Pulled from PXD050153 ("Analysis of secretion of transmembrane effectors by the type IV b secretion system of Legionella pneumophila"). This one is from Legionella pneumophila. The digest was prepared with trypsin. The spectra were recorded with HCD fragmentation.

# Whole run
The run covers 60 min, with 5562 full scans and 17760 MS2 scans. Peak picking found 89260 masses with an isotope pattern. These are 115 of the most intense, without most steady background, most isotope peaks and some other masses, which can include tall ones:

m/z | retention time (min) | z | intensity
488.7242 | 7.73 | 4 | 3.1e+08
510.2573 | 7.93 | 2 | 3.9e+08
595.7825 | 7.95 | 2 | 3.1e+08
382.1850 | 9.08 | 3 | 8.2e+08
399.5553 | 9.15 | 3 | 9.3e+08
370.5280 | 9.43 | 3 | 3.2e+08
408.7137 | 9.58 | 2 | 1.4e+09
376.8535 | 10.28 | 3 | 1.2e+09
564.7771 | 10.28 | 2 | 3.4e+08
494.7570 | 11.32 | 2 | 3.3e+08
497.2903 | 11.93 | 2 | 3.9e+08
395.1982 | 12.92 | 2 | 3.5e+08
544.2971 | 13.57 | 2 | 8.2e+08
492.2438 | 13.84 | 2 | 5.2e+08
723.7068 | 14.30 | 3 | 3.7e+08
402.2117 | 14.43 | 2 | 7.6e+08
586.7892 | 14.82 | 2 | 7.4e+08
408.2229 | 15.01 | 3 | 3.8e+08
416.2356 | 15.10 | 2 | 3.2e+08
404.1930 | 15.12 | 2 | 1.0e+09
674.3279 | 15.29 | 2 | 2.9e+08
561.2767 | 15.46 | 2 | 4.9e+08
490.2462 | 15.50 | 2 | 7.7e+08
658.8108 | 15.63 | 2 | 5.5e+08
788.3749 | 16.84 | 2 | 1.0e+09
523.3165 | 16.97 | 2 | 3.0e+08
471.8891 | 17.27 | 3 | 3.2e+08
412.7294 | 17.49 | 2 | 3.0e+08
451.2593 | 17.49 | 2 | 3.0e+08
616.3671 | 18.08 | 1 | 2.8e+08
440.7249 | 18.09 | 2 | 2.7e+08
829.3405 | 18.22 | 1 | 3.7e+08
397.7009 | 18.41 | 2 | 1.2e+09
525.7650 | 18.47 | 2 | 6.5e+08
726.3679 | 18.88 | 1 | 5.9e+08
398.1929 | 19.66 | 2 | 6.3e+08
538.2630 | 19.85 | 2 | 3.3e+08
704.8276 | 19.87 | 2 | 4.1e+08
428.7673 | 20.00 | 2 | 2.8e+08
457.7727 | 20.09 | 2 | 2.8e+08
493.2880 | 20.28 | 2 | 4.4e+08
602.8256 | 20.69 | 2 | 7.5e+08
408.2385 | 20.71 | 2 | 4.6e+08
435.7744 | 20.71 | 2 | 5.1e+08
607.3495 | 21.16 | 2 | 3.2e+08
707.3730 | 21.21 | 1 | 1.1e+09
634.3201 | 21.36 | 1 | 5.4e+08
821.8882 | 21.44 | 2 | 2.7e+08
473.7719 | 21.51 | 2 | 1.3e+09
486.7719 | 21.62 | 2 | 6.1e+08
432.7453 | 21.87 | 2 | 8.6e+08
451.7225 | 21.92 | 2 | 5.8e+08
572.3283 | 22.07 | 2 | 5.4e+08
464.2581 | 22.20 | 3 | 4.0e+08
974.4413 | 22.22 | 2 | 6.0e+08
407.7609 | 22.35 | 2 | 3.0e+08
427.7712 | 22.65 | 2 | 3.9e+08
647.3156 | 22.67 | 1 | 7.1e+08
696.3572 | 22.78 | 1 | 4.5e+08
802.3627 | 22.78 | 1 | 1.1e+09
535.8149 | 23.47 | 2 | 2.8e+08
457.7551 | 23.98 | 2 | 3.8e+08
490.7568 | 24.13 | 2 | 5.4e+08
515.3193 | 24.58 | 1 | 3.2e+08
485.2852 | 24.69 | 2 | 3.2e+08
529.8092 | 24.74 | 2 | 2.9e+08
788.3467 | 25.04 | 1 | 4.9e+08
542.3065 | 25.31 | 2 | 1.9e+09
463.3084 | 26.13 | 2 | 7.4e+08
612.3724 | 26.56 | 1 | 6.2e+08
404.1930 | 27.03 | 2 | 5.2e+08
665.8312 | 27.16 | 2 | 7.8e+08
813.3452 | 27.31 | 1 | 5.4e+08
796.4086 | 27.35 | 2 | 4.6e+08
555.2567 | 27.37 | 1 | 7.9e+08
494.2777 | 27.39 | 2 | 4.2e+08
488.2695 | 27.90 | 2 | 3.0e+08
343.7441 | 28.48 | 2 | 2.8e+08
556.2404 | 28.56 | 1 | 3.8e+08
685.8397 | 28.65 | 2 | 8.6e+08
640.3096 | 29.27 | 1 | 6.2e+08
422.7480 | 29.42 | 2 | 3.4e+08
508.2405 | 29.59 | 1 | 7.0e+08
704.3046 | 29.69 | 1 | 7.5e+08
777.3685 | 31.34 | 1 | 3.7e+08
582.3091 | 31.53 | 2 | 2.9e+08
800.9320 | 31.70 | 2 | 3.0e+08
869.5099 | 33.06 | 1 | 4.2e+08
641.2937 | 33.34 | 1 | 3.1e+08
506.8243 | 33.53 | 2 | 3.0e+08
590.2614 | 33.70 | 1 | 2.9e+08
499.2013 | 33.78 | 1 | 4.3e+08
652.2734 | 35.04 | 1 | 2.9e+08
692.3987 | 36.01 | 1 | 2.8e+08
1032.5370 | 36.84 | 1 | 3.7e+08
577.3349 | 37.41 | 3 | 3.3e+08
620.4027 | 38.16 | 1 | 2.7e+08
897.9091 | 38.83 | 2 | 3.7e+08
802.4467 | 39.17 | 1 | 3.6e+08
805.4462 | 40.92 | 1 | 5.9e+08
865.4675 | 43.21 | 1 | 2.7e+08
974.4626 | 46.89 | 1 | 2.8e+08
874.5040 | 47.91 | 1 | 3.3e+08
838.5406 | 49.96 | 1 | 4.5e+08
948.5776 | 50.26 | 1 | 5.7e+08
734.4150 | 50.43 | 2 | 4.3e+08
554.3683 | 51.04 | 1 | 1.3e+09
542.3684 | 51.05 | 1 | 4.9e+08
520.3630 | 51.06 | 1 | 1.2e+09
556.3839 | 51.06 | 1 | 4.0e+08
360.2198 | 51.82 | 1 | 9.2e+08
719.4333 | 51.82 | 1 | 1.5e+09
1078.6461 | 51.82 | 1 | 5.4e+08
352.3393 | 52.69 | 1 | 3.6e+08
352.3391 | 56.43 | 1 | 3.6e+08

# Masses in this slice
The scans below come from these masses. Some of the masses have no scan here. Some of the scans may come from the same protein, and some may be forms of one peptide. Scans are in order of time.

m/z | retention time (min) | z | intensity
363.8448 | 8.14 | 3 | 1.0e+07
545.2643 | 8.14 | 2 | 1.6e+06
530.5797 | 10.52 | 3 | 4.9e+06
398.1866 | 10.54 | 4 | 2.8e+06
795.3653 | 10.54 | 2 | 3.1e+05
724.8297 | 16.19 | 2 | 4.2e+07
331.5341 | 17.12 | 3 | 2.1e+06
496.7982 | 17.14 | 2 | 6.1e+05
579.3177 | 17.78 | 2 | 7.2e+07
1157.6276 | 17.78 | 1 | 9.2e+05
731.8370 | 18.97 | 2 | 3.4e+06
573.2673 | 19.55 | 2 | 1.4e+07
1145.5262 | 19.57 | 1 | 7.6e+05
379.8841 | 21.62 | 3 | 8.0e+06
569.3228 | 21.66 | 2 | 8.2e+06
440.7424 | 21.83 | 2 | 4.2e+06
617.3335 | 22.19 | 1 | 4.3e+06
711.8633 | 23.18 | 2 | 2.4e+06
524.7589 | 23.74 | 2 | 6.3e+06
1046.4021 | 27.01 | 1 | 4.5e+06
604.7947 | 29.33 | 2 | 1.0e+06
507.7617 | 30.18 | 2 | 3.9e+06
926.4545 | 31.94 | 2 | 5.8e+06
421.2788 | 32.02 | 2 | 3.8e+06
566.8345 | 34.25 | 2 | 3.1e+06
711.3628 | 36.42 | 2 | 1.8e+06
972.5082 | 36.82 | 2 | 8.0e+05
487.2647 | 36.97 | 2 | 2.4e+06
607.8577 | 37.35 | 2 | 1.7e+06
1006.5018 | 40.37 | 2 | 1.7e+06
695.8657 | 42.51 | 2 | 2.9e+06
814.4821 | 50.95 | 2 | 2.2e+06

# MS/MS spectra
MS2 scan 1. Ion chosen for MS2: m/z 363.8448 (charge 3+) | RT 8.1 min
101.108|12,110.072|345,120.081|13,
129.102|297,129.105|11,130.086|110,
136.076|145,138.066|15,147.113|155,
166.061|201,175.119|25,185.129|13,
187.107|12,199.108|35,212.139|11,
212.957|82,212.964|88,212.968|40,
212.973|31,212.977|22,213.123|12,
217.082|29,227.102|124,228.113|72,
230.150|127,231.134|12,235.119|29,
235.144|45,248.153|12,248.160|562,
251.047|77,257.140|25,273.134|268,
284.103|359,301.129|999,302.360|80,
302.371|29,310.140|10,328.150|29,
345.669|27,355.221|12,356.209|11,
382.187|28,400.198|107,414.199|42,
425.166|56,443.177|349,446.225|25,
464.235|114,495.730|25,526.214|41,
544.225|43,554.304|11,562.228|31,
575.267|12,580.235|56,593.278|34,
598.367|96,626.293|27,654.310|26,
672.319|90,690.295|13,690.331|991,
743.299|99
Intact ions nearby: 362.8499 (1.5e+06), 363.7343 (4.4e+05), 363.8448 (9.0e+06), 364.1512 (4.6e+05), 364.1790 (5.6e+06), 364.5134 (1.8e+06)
Sequences that fit:
1. VYHPETDTK 0.99
Source protein: Omptin family outer membrane protease Leo (pla, A0A378K6K9)
Fragment assignments:
- 101.11: imm K
- 110.07: imm H
- 129.10: y1-H2O
- 130.09: y1-NH3
- 136.08: imm Y
- 147.11: y1
- 199.11: int. PE-CO
- 217.08: int. TD
- 227.10: int. PE
- 230.15: y2-H2O
- 231.13: y2-NH3
- 235.12: int. HP
- 235.14: a2
- 248.16: y2
- 273.13: int. YH-CO
- 301.13: int. YH
- 310.14: int. PET-H2O
- 328.15: int. PET
- 345.67: y6^2
- 382.19: b3-H2O
- 400.20: b3
- 414.20: y7^2
- 443.18: int. PETD
- 446.23: y4-H2O
- 464.24: y4
- 495.73: y8^2
- 544.23: int. PETDT
- 575.27: y5-H2O
- 593.28: y5
- 626.29: b5
- 672.32: y6-H2O
- 690.33: y6

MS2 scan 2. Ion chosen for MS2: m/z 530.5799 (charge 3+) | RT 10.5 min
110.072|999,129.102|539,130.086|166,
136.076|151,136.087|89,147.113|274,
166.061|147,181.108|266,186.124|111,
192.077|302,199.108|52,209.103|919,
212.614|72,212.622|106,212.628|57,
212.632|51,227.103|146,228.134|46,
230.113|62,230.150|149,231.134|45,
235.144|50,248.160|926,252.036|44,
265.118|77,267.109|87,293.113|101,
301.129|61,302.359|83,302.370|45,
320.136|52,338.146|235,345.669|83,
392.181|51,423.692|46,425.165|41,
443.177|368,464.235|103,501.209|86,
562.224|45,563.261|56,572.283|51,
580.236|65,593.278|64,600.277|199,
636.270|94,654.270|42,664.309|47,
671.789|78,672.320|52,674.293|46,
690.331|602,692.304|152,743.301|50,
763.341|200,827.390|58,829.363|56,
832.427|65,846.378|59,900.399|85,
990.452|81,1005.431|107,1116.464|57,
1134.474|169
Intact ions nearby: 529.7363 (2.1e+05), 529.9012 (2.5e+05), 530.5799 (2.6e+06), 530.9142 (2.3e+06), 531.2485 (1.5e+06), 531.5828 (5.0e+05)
Compared with scan 1, the neutral mass is about 500.21 Da heavier. Shared peaks include that scan's y1, y2, y4, y5, y6 and y6^2. Moved by the same mass: scan 1's b3 to 900.40 (b7 here).
Sequences that fit:
1. AHEYVYHPETDTK 0.99
Source protein: Omptin family outer membrane protease Leo (pla, A0A378K6K9)
Fragment assignments:
- 110.07: imm H
- 129.10: y1-H2O
- 130.09: y1-NH3
- 136.08: imm Y
- 147.11: y1
- 181.11: a2
- 199.11: int. PE-CO
- 209.10: b2
- 227.10: int. PE
- 230.15: y2-H2O
- 231.13: y2-NH3
- 248.16: y2
- 265.12: int. EY-CO
- 267.11: int. HE
- 293.11: int. EY
- 301.13: int. YH
- 320.14: b3-H2O
- 338.15: b3
- 345.67: y6^2
- 392.18: int. EYV
- 443.18: int. PETD
- 464.24: y4
- 501.21: b4
- 563.26: int. YVYH
- 572.28: a5
- 593.28: y5
- 600.28: b5
- 671.79: b11^2
- 672.32: y6-H2O
- 690.33: y6
- 763.34: b6
- 827.39: y7
- 900.40: b7
- 990.45: y8

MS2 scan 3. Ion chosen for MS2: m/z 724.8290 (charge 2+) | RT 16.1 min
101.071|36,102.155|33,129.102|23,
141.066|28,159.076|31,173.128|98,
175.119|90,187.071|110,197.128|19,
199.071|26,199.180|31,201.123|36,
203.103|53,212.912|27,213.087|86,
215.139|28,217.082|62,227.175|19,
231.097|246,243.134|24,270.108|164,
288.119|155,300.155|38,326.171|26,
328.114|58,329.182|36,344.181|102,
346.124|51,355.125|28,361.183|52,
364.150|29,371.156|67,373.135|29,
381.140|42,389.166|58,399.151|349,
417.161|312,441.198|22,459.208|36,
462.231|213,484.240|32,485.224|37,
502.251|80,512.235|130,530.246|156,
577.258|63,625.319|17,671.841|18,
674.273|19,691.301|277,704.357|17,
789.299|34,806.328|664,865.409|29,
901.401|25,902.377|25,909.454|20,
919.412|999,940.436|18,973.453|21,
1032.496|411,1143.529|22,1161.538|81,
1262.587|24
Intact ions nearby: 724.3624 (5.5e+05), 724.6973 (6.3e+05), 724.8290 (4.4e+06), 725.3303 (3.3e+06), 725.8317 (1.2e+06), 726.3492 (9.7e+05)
Sequences that fit:
1. ADTEIIDNDTGER 0.99
Source protein: Omptin family outer membrane protease Leo (pla, A0A378K6K9)
Fragment assignments:
- 159.08: a2
- 175.12: y1
- 187.07: b2
- 199.07: int. DT-H2O
- 199.18: int. II-CO
- 203.10: int. TE-CO
- 213.09: int. TE-H2O
- 215.14: int. EI-CO
- 217.08: int. DT
- 227.18: int. II
- 231.10: int. TE
- 243.13: int. EI
- 270.11: b3-H2O
- 288.12: b3
- 326.17: int. TEI-H2O
- 328.11: int. DTE-H2O
- 344.18: int. TEI
- 346.12: int. DTE
- 361.18: y3
- 389.17: a4
- 399.15: b4-H2O
- 417.16: b4
- 459.21: int. DTEI
- 462.23: y4
- 502.25: a5
- 512.24: b5-H2O
- 530.25: b5
- 577.26: y5
- 625.32: b6-H2O
- 674.27: y6-NH3
- 691.30: y6
- 789.30: y7-NH3
- 806.33: y7
- 901.40: y8-H2O
- 902.38: y8-NH3
- 919.41: y8
- 1032.50: y9
- 1143.53: y10-H2O
- 1161.54: y10
- 1262.59: y11

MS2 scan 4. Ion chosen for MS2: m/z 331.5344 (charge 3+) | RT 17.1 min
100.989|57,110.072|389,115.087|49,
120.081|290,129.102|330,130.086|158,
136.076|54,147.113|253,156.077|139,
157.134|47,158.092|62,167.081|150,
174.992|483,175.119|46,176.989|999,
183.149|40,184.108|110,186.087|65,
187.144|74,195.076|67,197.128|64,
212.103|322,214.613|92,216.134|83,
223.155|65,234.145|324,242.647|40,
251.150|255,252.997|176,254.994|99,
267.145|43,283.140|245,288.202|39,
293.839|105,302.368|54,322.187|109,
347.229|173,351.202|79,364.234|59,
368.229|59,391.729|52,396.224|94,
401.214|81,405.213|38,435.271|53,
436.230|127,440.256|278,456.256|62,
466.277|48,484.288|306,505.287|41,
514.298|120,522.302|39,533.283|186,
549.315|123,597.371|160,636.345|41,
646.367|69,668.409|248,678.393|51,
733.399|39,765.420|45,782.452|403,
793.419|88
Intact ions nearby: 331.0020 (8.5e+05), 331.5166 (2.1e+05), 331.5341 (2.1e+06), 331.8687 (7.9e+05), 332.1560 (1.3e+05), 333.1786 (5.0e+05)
Sequences that fit:
1. IPNAIHLSK 0.99
Source protein: Sulfurtransferase (I8Y58_000048, A0AAN5KNC7)
Fragment assignments:
- 110.07: imm H
- 129.10: y1-H2O
- 130.09: y1-NH3
- 147.11: y1
- 183.15: a2
- 216.13: y2-H2O
- 234.15: y2
- 242.65: y4^2
- 283.14: int. PNA
- 293.84: y8^3
- 322.19: int. AIH
- 347.23: y3
- 364.23: int. IHL
- 368.23: a4
- 391.73: y7^2
- 396.22: b4
- 435.27: int. AIHL
- 436.23: int. NAIH
- 440.26: y8^2
- 466.28: y4-H2O
- 484.29: y4
- 533.28: int. PNAIH
- 597.37: y5
- 646.37: b6
- 668.41: y6
- 765.42: y7-NH3
- 782.45: y7

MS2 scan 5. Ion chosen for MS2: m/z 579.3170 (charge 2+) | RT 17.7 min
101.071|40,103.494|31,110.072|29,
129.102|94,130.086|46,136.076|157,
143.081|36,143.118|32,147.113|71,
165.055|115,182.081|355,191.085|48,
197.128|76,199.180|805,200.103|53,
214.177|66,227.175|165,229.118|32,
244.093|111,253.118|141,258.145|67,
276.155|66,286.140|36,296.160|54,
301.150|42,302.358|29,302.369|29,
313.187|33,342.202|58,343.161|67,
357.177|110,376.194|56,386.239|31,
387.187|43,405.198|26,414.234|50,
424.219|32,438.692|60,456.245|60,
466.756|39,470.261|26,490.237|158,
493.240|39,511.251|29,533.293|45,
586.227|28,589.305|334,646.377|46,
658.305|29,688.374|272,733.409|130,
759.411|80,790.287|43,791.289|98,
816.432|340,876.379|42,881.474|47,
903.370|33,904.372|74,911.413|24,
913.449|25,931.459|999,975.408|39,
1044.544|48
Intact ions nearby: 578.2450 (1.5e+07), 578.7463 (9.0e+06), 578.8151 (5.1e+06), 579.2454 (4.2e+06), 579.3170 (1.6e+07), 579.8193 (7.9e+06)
Sequences that fit:
1. LIDGAVVNGSGR 0.99
Source protein: NADH-quinone oxidoreductase subunit L (nuoL, A0A4Q5N984)
Fragment assignments:
- 199.18: a2
- 227.18: b2
- 229.12: int. ID
- 244.09: int. DGA
- 286.14: int. IDG
- 313.19: int. VVN
- 342.20: b3
- 343.16: int. DGAV
- 357.18: int. IDGA
- 376.19: y4
- 470.26: b5
- 490.24: y5
- 589.31: y6
- 688.37: y7
- 759.41: y8
- 816.43: y9
- 913.45: y10-H2O
- 931.46: y10
- 1044.54: y11

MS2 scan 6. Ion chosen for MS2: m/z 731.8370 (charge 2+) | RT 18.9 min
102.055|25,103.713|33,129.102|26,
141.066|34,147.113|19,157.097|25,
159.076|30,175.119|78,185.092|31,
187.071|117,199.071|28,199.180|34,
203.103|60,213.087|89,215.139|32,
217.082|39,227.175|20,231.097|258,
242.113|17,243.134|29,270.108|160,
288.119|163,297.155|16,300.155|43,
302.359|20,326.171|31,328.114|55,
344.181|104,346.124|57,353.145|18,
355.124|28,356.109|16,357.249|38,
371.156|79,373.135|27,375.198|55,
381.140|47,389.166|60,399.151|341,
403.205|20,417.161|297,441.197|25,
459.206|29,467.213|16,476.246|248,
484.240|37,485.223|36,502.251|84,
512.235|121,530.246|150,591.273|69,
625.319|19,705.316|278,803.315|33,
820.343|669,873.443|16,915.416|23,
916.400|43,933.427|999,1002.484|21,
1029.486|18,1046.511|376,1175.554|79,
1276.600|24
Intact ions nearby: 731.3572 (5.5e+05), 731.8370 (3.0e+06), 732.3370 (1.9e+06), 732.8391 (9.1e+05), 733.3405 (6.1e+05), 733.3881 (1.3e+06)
Compared with scan 3, the neutral mass is about 14.02 Da heavier. Shared peaks include scan 3's b2, b3, b4, b5 and y1. Moved by the same mass: scan 3's y3 to 375.20, y4 to 476.25, y5 to 591.27, y6 to 705.32, y7 to 820.34.
Sequences that fit:
1. ADTEIIDNDTGE[Methyl]R 0.90
Source protein: Omptin family outer membrane protease Leo (pla, A0A378K6K9)
Fragment assignments:
- 102.06: imm E
- 159.08: a2
- 175.12: y1
- 187.07: b2
- 199.07: int. DT-H2O
- 199.18: int. II-CO
- 203.10: int. TE-CO
- 213.09: int. TE-H2O
- 215.14: int. EI-CO
- 217.08: int. DT
- 227.18: int. II
- 231.10: int. TE
- 243.13: int. EI
- 270.11: b3-H2O
- 288.12: b3
- 326.17: int. TEI-H2O
- 328.11: int. DTE-H2O
- 344.18: int. TEI
- 346.12: int. DTE
- 375.20: y3
- 389.17: a4
- 399.15: b4-H2O
- 417.16: b4
- 459.21: int. DTEI
- 467.21: y8^2
- 476.25: y4
- 502.25: a5
- 512.24: b5-H2O
- 530.25: b5
- 591.27: y5
- 625.32: b6-H2O
- 705.32: y6
- 803.32: y7-NH3
- 820.34: y7
- 915.42: y8-H2O
- 916.40: y8-NH3
- 933.43: y8
- 1029.49: y9-NH3
- 1046.51: y9
- 1175.55: y10
- 1276.60: y11

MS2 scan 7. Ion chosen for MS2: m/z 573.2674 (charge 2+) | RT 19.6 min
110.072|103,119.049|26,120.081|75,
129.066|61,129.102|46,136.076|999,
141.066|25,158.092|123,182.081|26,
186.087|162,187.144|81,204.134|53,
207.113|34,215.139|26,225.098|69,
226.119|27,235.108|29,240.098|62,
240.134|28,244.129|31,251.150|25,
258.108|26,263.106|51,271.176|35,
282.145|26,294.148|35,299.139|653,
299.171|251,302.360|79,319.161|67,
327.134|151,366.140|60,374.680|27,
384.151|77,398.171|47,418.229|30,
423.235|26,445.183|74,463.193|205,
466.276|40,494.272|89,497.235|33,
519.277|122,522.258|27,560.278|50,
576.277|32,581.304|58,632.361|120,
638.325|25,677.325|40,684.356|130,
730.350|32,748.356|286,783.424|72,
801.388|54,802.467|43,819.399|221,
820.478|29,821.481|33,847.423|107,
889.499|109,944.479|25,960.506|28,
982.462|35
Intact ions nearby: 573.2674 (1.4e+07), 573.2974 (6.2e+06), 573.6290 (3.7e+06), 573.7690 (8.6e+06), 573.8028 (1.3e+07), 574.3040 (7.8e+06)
Sequences that fit:
1. YYAATIHSGY 0.99
Source protein: Omptin family outer membrane protease Leo (pla, A0A378K6K9)
Fragment assignments:
- 110.07: imm H
- 136.08: imm Y
- 182.08: y1
- 187.14: int. TI-CO
- 207.11: int. YA-CO
- 215.14: int. TI
- 225.10: int. HS
- 226.12: int. AAT-H2O
- 235.11: int. YA
- 244.13: int. AAT
- 251.15: int. IH
- 299.14: a2
- 327.13: b2
- 374.68: y7^2
- 398.17: b3
- 423.24: int. ATIH
- 445.18: y4-H2O
- 463.19: y4
- 576.28: y5
- 677.33: y6
- 730.35: y7-H2O
- 748.36: y7
- 801.39: y8-H2O
- 819.40: y8
- 982.46: y9

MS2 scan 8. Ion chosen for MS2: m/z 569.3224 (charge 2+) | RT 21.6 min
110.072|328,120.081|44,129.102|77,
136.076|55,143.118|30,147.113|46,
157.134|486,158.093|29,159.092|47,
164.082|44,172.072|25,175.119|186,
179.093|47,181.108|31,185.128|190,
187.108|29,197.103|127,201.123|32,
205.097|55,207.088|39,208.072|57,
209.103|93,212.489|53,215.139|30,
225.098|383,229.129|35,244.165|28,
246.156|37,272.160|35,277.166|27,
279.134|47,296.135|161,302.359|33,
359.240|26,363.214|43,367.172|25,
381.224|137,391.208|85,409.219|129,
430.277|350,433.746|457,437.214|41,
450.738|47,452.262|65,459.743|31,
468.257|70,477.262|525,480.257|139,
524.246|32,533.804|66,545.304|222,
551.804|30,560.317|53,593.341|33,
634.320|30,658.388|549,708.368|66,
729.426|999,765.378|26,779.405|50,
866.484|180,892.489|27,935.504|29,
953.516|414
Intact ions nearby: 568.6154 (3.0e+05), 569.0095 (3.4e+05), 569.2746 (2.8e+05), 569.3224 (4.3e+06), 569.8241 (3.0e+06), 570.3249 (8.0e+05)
Sequences that fit:
1. AISHALDALAR 0.99
Source protein: ATP synthase subunit c (atpE, A0A2S6EW41)
Fragment assignments:
- 110.07: imm H
- 157.13: a2
- 158.09: y1-NH3
- 175.12: y1
- 181.11: int. HA-CO
- 185.13: b2
- 197.10: int. SH-CO
- 201.12: int. IS
- 207.09: int. SH-H2O
- 209.10: int. HA
- 225.10: int. SH
- 229.13: y2-NH3
- 244.17: a3
- 246.16: y2
- 272.16: b3
- 296.14: int. SHA
- 359.24: y3
- 381.22: a4
- 391.21: b4-H2O
- 409.22: b4
- 430.28: y4
- 433.75: y8^2
- 437.21: int. HALD
- 452.26: a5
- 468.26: y9-H2O^2
- 477.26: y9^2
- 480.26: b5
- 533.80: y10^2
- 545.30: y5
- 560.32: p-H2O^2
- 593.34: b6
- 658.39: y6
- 708.37: b7
- 729.43: y7
- 779.41: b8
- 866.48: y8
- 892.49: b9
- 935.50: y9-H2O
- 953.52: y9

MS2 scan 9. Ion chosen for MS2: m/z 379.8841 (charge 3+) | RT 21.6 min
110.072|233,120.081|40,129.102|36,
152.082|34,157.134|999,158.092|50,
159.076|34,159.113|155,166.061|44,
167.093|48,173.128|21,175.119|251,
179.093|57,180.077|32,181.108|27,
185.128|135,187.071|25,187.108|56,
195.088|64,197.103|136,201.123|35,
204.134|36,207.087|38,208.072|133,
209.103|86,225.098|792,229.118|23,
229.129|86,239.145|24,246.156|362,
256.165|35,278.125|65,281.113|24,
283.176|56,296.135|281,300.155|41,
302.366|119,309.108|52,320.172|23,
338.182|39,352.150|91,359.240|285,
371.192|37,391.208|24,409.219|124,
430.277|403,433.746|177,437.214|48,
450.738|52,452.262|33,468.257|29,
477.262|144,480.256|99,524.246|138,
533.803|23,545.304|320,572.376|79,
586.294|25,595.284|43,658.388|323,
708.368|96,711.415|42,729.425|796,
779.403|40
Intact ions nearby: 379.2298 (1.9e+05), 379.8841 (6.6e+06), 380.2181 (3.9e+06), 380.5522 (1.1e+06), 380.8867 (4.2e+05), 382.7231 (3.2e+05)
The same neutral mass as scan 8, in a different charge state and at about the same time. Recurring here: scan 8's y3, y4, y5, y6, y7, y8^2, y9^2 and y10^2.
Sequences that fit:
1. AISHALDALAR 0.99
Source protein: ATP synthase subunit c (atpE, A0A2S6EW41)
Fragment assignments:
- 110.07: imm H
- 157.13: a2
- 158.09: y1-NH3
- 159.08: int. DA-CO
- 173.13: int. IS-CO
- 175.12: y1
- 181.11: int. HA-CO
- 185.13: b2
- 187.07: int. DA
- 197.10: int. SH-CO
- 201.12: int. IS
- 207.09: int. SH-H2O
- 209.10: int. HA
- 225.10: int. SH
- 229.12: int. LD
- 229.13: y2-NH3
- 246.16: y2
- 256.17: int. ALA
- 278.13: int. SHA-H2O
- 296.14: int. SHA
- 300.16: int. ALD
- 320.17: int. ISH-H2O
- 338.18: int. ISH
- 359.24: y3
- 371.19: int. ALDA
- 391.21: b4-H2O
- 409.22: b4
- 430.28: y4
- 433.75: y8^2
- 437.21: int. HALD
- 452.26: a5
- 468.26: y9-H2O^2
- 477.26: y9^2
- 480.26: b5
- 533.80: y10^2
- 545.30: y5
- 658.39: y6
- 708.37: b7
- 711.42: y7-H2O
- 729.43: y7
- 779.40: b8

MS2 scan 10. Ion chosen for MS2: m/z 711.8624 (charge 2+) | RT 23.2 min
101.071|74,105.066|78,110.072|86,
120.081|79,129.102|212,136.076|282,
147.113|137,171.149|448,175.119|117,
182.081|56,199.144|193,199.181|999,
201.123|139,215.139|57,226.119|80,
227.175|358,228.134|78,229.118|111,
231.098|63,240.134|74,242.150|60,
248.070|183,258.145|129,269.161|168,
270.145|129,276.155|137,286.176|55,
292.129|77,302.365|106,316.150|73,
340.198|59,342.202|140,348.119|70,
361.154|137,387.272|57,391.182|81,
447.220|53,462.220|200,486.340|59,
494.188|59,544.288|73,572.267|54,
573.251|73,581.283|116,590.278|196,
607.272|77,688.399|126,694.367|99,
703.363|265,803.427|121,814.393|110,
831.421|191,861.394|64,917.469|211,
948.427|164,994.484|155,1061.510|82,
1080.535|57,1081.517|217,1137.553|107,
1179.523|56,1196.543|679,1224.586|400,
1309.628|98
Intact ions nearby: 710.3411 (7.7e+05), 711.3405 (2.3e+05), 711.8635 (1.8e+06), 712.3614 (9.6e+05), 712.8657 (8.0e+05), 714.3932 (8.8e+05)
Sequences that fit:
1. ILDSYQLQADEK 0.99
Source protein: Dot/Icm T4SS effector Lem24 (lem24, A0A131MW79)
Fragment assignments:
- 101.07: imm Q
- 129.10: y1-H2O
- 136.08: imm Y
- 147.11: y1
- 199.18: a2
- 201.12: int. LD-CO
- 227.18: b2
- 229.12: int. LD
- 242.15: int. QL
- 258.15: y2-H2O
- 276.16: y2
- 292.13: int. YQ
- 316.15: int. LDS
- 342.20: b3
- 391.18: y3
- 462.22: y4
- 494.19: int. DSYQ
- 572.27: y5-H2O
- 573.25: y5-NH3
- 590.28: y5
- 703.36: y6
- 814.39: y7-NH3
- 831.42: y7
- 994.48: y8
- 1081.52: y9
- 1179.52: y10-NH3
- 1196.54: y10
- 1309.63: y11

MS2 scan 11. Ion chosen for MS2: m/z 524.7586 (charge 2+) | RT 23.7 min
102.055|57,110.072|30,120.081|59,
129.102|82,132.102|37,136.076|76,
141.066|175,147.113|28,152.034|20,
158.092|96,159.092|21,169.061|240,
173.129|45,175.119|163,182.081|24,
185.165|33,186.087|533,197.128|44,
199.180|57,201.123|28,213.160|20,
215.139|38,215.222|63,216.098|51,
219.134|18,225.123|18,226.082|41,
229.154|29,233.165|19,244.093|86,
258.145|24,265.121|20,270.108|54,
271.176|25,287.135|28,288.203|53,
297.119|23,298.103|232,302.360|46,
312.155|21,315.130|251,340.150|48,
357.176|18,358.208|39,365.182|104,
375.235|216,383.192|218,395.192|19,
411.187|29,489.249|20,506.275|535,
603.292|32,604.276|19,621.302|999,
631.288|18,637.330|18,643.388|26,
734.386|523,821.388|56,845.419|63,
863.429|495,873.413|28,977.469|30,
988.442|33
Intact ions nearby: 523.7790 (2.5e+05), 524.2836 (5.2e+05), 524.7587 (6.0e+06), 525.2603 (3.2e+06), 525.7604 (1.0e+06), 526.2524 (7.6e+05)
Sequences that fit:
1. ANELDMSLR 0.99
Source protein: Omptin family outer membrane protease Leo (pla, A0A378K6K9)
Fragment assignments:
- 102.06: imm E
- 158.09: a2
- 169.06: b2-NH3
- 173.13: int. SL-CO
- 175.12: y1
- 186.09: b2
- 201.12: int. SL
- 216.10: int. NE-CO
- 226.08: int. NE-H2O
- 244.09: int. NE
- 271.18: y2-NH3
- 287.14: a3
- 288.20: y2
- 297.12: b3-H2O
- 298.10: b3-NH3
- 315.13: b3
- 357.18: int. NEL
- 358.21: y3-NH3
- 375.24: y3
- 411.19: b4-NH3
- 506.28: y4
- 603.29: y5-H2O
- 604.28: y5-NH3
- 621.30: y5
- 734.39: y6
- 845.42: y7-H2O
- 863.43: y7
- 977.47: y8

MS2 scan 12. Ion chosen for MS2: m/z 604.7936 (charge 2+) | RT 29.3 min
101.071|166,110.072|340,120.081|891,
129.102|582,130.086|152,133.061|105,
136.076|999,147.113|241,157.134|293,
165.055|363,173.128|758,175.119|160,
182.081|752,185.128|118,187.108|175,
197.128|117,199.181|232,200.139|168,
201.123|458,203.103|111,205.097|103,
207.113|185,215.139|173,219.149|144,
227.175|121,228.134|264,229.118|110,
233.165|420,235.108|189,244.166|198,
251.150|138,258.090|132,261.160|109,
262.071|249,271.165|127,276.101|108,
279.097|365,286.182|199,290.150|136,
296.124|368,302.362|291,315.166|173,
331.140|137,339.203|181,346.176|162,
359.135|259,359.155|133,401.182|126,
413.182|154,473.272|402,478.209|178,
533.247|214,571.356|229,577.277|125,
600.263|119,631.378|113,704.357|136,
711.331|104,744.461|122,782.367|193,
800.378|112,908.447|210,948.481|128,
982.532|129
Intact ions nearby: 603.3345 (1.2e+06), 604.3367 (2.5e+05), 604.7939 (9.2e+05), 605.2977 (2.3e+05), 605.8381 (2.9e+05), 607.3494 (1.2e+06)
Sequences that fit: no confident match

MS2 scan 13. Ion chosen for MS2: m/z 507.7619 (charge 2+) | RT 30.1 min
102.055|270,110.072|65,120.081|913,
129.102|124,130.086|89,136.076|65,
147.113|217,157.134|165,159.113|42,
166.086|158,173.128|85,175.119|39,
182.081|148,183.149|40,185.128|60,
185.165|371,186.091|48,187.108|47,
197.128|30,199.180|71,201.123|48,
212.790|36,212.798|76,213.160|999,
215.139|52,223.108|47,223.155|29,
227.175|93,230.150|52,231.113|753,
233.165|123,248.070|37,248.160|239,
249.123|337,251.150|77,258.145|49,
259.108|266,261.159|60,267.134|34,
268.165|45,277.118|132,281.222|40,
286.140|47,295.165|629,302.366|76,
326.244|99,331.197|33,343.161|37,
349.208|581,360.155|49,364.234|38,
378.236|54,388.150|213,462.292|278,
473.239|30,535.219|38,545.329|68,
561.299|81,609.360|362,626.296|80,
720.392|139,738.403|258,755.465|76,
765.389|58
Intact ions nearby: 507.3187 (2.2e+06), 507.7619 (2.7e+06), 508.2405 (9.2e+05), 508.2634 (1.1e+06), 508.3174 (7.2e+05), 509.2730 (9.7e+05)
Sequences that fit:
1. EFEFITTK 0.99
Source protein: Dot/Icm T4SS effector Lem24 (lem24, A0A131MW79)
Fragment assignments:
- 102.06: a1
- 120.08: imm F
- 129.10: y1-H2O
- 130.09: y1-NH3
- 147.11: y1
- 197.13: int. IT-H2O
- 215.14: int. IT
- 230.15: y2-H2O
- 233.17: int. FI-CO
- 248.16: y2
- 249.12: a2
- 259.11: b2-H2O
- 261.16: int. FI
- 277.12: b2
- 331.20: y3-H2O
- 349.21: y3
- 388.15: b3-H2O
- 462.29: y4
- 535.22: b4-H2O
- 609.36: y5
- 720.39: y6-H2O
- 738.40: y6

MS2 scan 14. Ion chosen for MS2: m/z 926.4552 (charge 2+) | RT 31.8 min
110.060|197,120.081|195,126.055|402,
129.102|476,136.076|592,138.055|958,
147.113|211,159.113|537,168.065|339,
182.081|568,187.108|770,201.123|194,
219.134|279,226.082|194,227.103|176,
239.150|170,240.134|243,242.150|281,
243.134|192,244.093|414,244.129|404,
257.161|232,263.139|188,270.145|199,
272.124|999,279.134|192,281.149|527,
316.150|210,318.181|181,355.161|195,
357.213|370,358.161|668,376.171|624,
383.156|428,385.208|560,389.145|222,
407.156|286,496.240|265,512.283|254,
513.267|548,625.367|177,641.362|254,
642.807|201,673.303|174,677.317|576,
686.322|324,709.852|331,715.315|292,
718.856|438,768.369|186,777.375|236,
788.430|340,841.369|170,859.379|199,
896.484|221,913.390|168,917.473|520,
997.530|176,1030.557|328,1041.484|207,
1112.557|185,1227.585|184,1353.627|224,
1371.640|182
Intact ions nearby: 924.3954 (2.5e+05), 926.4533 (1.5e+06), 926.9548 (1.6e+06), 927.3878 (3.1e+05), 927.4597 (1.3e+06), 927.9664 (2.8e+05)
Sequences that fit: no peptide assigned

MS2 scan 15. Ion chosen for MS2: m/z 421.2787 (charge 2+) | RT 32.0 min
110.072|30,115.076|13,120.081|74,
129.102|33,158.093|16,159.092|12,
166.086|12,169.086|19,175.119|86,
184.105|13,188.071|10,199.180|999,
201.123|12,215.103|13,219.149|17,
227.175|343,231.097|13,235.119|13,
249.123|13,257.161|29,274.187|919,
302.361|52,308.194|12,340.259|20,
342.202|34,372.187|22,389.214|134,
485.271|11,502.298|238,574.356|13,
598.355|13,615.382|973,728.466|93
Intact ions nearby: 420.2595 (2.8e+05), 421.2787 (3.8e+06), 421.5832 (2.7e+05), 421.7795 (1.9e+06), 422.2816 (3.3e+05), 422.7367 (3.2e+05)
Sequences that fit:
1. LIIIDVR 0.99
Source protein: Sulfurtransferase (I8Y58_000048, A0AAN5KNC7)
Fragment assignments:
- 158.09: y1-NH3
- 175.12: y1
- 199.18: a2
- 215.10: int. DV
- 227.18: b2
- 257.16: y2-NH3
- 274.19: y2
- 308.19: y5^2
- 340.26: b3
- 342.20: int. IID
- 372.19: y3-NH3
- 389.21: y3
- 485.27: y4-NH3
- 502.30: y4
- 598.36: y5-NH3
- 615.38: y5
- 728.47: y6

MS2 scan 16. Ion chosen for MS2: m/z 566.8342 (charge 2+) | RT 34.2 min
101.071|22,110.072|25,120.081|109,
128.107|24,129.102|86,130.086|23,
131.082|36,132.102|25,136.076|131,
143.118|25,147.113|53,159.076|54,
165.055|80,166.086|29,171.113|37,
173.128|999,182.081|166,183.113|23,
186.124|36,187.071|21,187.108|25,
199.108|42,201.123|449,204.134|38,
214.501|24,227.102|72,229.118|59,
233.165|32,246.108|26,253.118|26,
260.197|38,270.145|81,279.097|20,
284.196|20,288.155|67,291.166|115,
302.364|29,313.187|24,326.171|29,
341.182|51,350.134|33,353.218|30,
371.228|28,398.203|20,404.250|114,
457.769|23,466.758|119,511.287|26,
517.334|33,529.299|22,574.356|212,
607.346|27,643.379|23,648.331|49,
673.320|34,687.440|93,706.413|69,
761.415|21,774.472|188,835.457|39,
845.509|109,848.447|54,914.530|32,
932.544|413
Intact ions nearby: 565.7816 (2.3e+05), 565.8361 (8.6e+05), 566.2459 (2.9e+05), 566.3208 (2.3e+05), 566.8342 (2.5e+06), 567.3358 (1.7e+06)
Sequences that fit:
1. SLSASLGILSGK 0.99
Source protein: Omptin family outer membrane protease Leo (pla, A0A378K6K9)
Fragment assignments:
- 129.10: y1-H2O
- 130.09: y1-NH3
- 131.08: int. SA-CO
- 143.12: int. LG-CO
- 147.11: y1
- 159.08: int. SA
- 171.11: int. LG
- 173.13: a2
- 183.11: b2-H2O
- 186.12: y2-H2O
- 187.11: y2-NH3
- 201.12: b2
- 204.13: y2
- 246.11: int. SAS
- 270.15: b3-H2O
- 284.20: int. LGI
- 288.16: b3
- 291.17: y3
- 341.18: b4-H2O
- 371.23: int. SLGI
- 404.25: y4
- 457.77: y10-H2O^2
- 517.33: y5
- 574.36: y6
- 687.44: y7
- 774.47: y8
- 845.51: y9
- 914.53: y10-H2O
- 932.54: y10

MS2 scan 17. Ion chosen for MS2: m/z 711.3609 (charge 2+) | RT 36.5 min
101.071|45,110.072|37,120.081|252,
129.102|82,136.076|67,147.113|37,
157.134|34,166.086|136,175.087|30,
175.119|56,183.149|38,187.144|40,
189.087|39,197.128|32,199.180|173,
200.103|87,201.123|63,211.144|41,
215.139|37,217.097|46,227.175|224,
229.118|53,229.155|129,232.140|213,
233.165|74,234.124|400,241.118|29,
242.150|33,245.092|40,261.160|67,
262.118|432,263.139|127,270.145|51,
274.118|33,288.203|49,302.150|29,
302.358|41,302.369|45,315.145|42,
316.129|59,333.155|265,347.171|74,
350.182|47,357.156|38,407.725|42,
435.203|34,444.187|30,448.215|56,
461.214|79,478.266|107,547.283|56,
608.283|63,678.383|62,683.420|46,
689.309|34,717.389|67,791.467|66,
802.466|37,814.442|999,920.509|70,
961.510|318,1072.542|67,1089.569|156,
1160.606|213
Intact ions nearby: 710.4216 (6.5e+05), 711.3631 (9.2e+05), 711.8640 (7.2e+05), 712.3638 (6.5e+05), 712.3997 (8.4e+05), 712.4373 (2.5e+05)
Sequences that fit:
1. NFAQFPGLVTDGR 0.99
Source protein: Cytidylate kinase (cmk, A0AAN5PH78)
Fragment assignments:
- 101.07: imm Q
- 120.08: imm F
- 175.12: y1
- 200.10: int. AQ
- 201.12: int. VT
- 232.14: y2
- 234.12: a2
- 245.09: b2-NH3
- 262.12: b2
- 302.15: int. FPG
- 315.15: b3-H2O
- 316.13: b3-NH3
- 333.16: b3
- 347.17: y3
- 407.73: y8^2
- 444.19: b4-NH3
- 448.22: y4
- 461.21: b4
- 547.28: y5
- 608.28: b5
- 717.39: y7
- 814.44: y8
- 961.51: y9
- 1072.54: y10-NH3
- 1089.57: y10
- 1160.61: y11

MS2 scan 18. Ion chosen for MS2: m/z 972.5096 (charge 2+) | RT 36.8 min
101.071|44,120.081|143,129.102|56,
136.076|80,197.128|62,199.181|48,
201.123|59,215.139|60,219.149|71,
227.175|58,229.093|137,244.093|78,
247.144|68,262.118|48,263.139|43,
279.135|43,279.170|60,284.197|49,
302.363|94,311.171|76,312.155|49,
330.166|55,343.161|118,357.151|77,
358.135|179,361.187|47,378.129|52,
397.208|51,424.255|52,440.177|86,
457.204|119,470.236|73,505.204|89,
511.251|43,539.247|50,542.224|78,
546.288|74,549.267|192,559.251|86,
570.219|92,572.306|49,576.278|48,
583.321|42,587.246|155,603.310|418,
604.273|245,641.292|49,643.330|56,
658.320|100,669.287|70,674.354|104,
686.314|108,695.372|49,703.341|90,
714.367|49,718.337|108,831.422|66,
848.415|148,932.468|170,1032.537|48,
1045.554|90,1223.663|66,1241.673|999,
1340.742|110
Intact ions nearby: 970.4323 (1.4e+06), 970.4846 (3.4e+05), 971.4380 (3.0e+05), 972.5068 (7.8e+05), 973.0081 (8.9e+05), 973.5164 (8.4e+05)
Sequences that fit:
1. VFNNEVPVITLDGPSGTGK 0.99
Source protein: Cytidylate kinase (cmk, A0AAN5PH78)
Fragment assignments:
- 120.08: imm F
- 129.10: y1-H2O
- 197.13: int. VP
- 215.14: int. IT
- 219.15: a2
- 229.09: int. NN
- 244.09: int. NE
- 247.14: b2
- 262.12: int. FN
- 312.16: int. TLD-H2O
- 330.17: int. TLD
- 343.16: int. NEV
- 358.14: int. NNE
- 361.19: b3
- 457.20: int. NNEV
- 505.20: int. FNNE
- 546.29: y6
- 576.28: a5
- 587.25: b5-NH3
- 603.31: y7
- 604.27: b5
- 686.31: b6-NH3
- 703.34: b6
- 718.34: y8
- 831.42: y9
- 932.47: y10
- 1045.55: y11
- 1223.66: y13-H2O
- 1241.67: y13
- 1340.74: y14

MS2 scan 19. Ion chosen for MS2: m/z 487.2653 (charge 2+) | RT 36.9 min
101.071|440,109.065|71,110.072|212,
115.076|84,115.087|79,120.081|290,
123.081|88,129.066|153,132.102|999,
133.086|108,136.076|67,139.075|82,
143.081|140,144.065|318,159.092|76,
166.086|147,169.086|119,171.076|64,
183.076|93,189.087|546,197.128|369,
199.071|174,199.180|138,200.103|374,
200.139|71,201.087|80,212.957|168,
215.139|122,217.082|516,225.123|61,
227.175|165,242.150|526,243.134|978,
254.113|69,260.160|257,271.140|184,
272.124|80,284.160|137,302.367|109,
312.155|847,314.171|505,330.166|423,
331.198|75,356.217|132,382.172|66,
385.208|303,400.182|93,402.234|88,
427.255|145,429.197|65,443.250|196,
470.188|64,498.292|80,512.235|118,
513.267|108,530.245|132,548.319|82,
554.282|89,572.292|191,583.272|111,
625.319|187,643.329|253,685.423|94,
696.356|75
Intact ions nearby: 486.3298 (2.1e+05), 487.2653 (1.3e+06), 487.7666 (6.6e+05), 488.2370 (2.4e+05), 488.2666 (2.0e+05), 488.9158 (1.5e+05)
Sequences that fit:
1. DTIIEAAQL 0.99
Source protein: NADH-quinone oxidoreductase subunit L (nuoL, A0A4Q5N984)
Fragment assignments:
- 101.07: imm Q
- 115.09: int. AA-CO
- 132.10: y1
- 143.08: int. AA
- 183.08: int. EA-H2O
- 189.09: a2
- 197.13: int. TI-H2O
- 199.07: b2-H2O
- 199.18: int. II-CO
- 200.10: int. AQ
- 201.09: int. EA
- 215.14: int. TI
- 217.08: b2
- 227.18: int. II
- 242.15: y2-H2O
- 243.13: y2-NH3
- 254.11: int. EAA-H2O
- 260.16: y2
- 271.14: int. AAQ
- 272.12: int. EAA
- 312.16: b3-H2O
- 314.17: y3-NH3
- 330.17: b3
- 331.20: y3
- 356.22: int. IIE
- 385.21: y4-NH3
- 400.18: int. EAAQ
- 402.23: y4
- 427.26: int. IIEA
- 443.25: b4
- 513.27: y5-H2O
- 554.28: b5-H2O
- 572.29: b5
- 625.32: b6-H2O
- 643.33: b6
- 696.36: b7-H2O

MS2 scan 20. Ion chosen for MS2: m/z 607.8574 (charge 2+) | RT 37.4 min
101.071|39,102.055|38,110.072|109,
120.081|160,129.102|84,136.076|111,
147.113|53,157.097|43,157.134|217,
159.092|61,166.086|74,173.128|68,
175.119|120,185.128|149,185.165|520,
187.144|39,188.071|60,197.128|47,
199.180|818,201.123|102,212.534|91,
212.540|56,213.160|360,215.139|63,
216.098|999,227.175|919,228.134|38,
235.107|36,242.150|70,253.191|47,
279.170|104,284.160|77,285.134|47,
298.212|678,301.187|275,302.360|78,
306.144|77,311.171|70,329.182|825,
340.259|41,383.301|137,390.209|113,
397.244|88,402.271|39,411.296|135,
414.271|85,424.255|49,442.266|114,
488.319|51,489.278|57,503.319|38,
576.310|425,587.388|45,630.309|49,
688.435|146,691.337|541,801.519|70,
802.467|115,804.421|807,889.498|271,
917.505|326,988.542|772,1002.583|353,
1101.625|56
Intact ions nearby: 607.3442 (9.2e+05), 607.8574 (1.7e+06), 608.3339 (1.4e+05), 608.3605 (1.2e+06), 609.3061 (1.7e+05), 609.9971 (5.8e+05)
Sequences that fit:
1. LLAILDSVSQR 0.99
Source protein: Recombination-associated protein RdgC (C3928_06095, A0A2S6F2D0)
Fragment assignments:
- 101.07: imm Q
- 157.13: int. LA-CO
- 175.12: y1
- 185.13: int. LA
- 199.18: a2
- 216.10: int. SQ
- 227.18: b2
- 298.21: b3
- 383.30: a4
- 390.21: y3
- 411.30: b4
- 489.28: y4
- 576.31: y5
- 691.34: y6
- 804.42: y7
- 917.51: y8
- 988.54: y9
- 1101.63: y10

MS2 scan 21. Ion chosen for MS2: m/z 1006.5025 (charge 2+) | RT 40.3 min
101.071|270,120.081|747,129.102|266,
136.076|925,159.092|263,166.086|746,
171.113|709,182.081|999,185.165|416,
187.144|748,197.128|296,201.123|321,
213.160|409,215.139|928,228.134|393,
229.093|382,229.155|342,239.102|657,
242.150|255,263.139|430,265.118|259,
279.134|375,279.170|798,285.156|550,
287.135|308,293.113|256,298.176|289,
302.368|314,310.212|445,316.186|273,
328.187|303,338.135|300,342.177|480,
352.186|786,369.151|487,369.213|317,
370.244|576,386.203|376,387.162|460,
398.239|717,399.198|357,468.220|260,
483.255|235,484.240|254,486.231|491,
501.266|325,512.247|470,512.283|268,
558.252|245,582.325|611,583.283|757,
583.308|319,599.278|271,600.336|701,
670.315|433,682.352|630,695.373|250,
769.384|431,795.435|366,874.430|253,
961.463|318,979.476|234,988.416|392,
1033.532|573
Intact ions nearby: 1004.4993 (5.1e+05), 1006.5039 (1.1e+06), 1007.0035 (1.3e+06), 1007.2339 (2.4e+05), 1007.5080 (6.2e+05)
Sequences that fit:
1. TITANVEYSPVSGGGGAVLGY 0.90
Source protein: Outer membrane beta-barrel protein (C3928_04380, A0A2S6F1G0)
Fragment assignments:
- 136.08: imm Y
- 182.08: y1
- 187.14: a2
- 197.13: b2-H2O
- 215.14: b2
- 228.13: int. GAV
- 229.09: int. GGGG
- 239.10: y2
- 285.16: int. ANV
- 287.14: int. TAN
- 298.18: b3-H2O
- 316.19: b3
- 352.19: y3
- 369.21: b4-H2O
- 386.20: int. TANV
- 483.26: b5-H2O
- 484.24: b5-NH3
- 501.27: b5
- 582.33: b6-H2O
- 583.31: b6-NH3
- 600.34: b6
- 874.43: b8-H2O
- 961.46: b9-H2O
- 979.48: b9
- 1033.53: y12

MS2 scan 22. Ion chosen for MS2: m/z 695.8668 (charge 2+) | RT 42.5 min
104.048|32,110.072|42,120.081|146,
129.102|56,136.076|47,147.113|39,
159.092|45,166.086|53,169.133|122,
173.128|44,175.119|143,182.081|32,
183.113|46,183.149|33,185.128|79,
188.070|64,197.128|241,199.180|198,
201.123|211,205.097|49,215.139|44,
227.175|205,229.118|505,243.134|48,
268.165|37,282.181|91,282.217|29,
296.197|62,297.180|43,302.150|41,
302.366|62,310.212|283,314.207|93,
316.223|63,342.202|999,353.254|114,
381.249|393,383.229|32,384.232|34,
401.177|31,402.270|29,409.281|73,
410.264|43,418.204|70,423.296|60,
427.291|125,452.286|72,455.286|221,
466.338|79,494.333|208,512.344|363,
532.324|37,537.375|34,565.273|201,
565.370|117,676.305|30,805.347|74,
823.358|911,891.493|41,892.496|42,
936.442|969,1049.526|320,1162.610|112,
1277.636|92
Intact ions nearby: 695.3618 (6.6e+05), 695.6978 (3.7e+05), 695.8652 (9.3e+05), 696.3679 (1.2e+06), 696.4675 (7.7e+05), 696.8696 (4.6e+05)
Sequences that fit:
1. IDLLIEEFNER 0.99
Source protein: Dot/Icm T4SS effector Lem24 (lem24, A0A131MW79)
Fragment assignments:
- 120.08: imm F
- 175.12: y1
- 199.18: int. LL-CO
- 201.12: a2
- 215.14: int. IE-CO
- 227.18: int. LL
- 229.12: b2
- 243.13: int. IE
- 314.21: a3
- 342.20: b3
- 401.18: y3-NH3
- 418.20: y3
- 427.29: a4
- 455.29: b4
- 565.27: y4
- 676.31: y5-H2O
- 805.35: y6-H2O
- 823.36: y6
- 936.44: y7
- 1049.53: y8
- 1162.61: y9
- 1277.64: y10

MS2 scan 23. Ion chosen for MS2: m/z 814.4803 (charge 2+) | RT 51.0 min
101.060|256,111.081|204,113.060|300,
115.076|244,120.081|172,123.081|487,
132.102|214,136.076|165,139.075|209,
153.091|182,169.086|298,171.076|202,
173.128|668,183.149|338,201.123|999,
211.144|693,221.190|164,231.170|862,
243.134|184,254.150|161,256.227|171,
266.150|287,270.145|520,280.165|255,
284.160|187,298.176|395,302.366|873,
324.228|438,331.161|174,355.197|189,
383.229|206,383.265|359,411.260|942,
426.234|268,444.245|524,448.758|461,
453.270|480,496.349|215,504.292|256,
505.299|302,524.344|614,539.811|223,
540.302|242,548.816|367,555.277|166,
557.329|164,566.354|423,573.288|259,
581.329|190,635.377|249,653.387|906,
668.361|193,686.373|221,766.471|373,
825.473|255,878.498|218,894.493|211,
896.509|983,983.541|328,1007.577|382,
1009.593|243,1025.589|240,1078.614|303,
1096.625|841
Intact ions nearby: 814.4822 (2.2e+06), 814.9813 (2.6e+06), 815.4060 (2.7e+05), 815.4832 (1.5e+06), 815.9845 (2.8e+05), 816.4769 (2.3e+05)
Sequences that fit:
1. ISPLIELSTAALSTVL 0.99
Source protein: NADH-quinone oxidoreductase subunit L (nuoL, A0A4Q5N984)
Fragment assignments:
- 132.10: y1
- 173.13: a2
- 201.12: b2
- 231.17: y2
- 280.17: b3-H2O
- 298.18: b3
- 324.23: int. PLI
- 331.16: int. STAA
- 383.27: a4
- 411.26: b4
- 453.27: int. PLIE
- 496.35: a5
- 524.34: b5
- 566.35: int. PLIEL
- 635.38: b6-H2O
- 653.39: b6
- 766.47: b7
- 1007.58: b10-H2O
- 1025.59: b10
- 1078.61: b11-H2O
- 1096.63: b11

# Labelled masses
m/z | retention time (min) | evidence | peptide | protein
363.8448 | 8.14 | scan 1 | VYHPETDTK | pla
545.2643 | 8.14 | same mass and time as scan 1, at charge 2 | VYHPETDTK | pla
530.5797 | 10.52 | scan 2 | AHEYVYHPETDTK | pla
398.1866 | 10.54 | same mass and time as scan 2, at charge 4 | AHEYVYHPETDTK | pla
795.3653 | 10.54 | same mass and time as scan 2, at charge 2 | AHEYVYHPETDTK | pla
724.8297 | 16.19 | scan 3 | ADTEIIDNDTGER | pla
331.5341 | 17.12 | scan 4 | IPNAIHLSK | Sulfurtransferase (A0AAN5KNC7)
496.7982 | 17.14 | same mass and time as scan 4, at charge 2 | IPNAIHLSK | Sulfurtransferase (A0AAN5KNC7)
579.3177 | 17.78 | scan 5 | LIDGAVVNGSGR | nuoL
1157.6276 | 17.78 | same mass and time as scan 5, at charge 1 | LIDGAVVNGSGR | nuoL
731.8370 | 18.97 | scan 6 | ADTEIIDNDTGE[Methyl]R | pla
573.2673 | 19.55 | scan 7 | YYAATIHSGY | pla
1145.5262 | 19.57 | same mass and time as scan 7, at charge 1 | YYAATIHSGY | pla
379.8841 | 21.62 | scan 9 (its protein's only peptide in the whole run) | AISHALDALAR | atpE (rests on one peptide)
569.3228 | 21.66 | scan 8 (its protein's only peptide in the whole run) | AISHALDALAR | atpE (rests on one peptide)
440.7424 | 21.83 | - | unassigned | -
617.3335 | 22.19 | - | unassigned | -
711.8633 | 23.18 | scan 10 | ILDSYQLQADEK | lem24
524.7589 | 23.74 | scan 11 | ANELDMSLR | pla
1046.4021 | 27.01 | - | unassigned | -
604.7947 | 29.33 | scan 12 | unassigned | -
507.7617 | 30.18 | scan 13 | EFEFITTK | lem24
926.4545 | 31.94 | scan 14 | unassigned | -
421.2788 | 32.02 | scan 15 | LIIIDVR | Sulfurtransferase (A0AAN5KNC7)
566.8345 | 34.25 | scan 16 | SLSASLGILSGK | pla
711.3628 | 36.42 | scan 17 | NFAQFPGLVTDGR | cmk
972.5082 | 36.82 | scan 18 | VFNNEVPVITLDGPSGTGK | cmk
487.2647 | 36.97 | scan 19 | DTIIEAAQL | nuoL
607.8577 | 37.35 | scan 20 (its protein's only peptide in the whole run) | LLAILDSVSQR | Recombination-associated protein RdgC (A0A2S6F2D0) (rests on one peptide)
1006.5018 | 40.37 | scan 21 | TITANVEYSPVSGGGGAVLGY | Outer membrane beta-barrel protein (A0A2S6F1G0)
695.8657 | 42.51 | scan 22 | IDLLIEEFNER | lem24
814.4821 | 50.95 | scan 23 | ISPLIELSTAALSTVL | nuoL

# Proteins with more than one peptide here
- Scans 1, 2, 3, 6, 7, 11 and 16: 6 peptides of Omptin family outer membrane protease Leo (pla, A0A378K6K9). These scans cover residues 32-56, 126-134, 241-250 and 272-284 of its 308 residues.
- Scans 4 and 15: 2 peptides of Sulfurtransferase (I8Y58_000048, A0AAN5KNC7). These scans cover residues 37-43 and 53-61 of its 123 residues.
- Scans 5, 19 and 23: 3 peptides of NADH-quinone oxidoreductase subunit L (nuoL, A0A4Q5N984). These scans cover residues 283-298, 413-421 and 608-619 of its 657 residues.
- Scans 10, 13 and 22: 3 peptides of Dot/Icm T4SS effector Lem24 (lem24, A0A131MW79). These scans cover residues 15-26, 158-165 and 256-266 of its 275 residues.
- Scans 17 and 18: 2 peptides of Cytidylate kinase (cmk, A0AAN5PH78). These scans cover residues 3-21 and 123-135 of its 231 residues.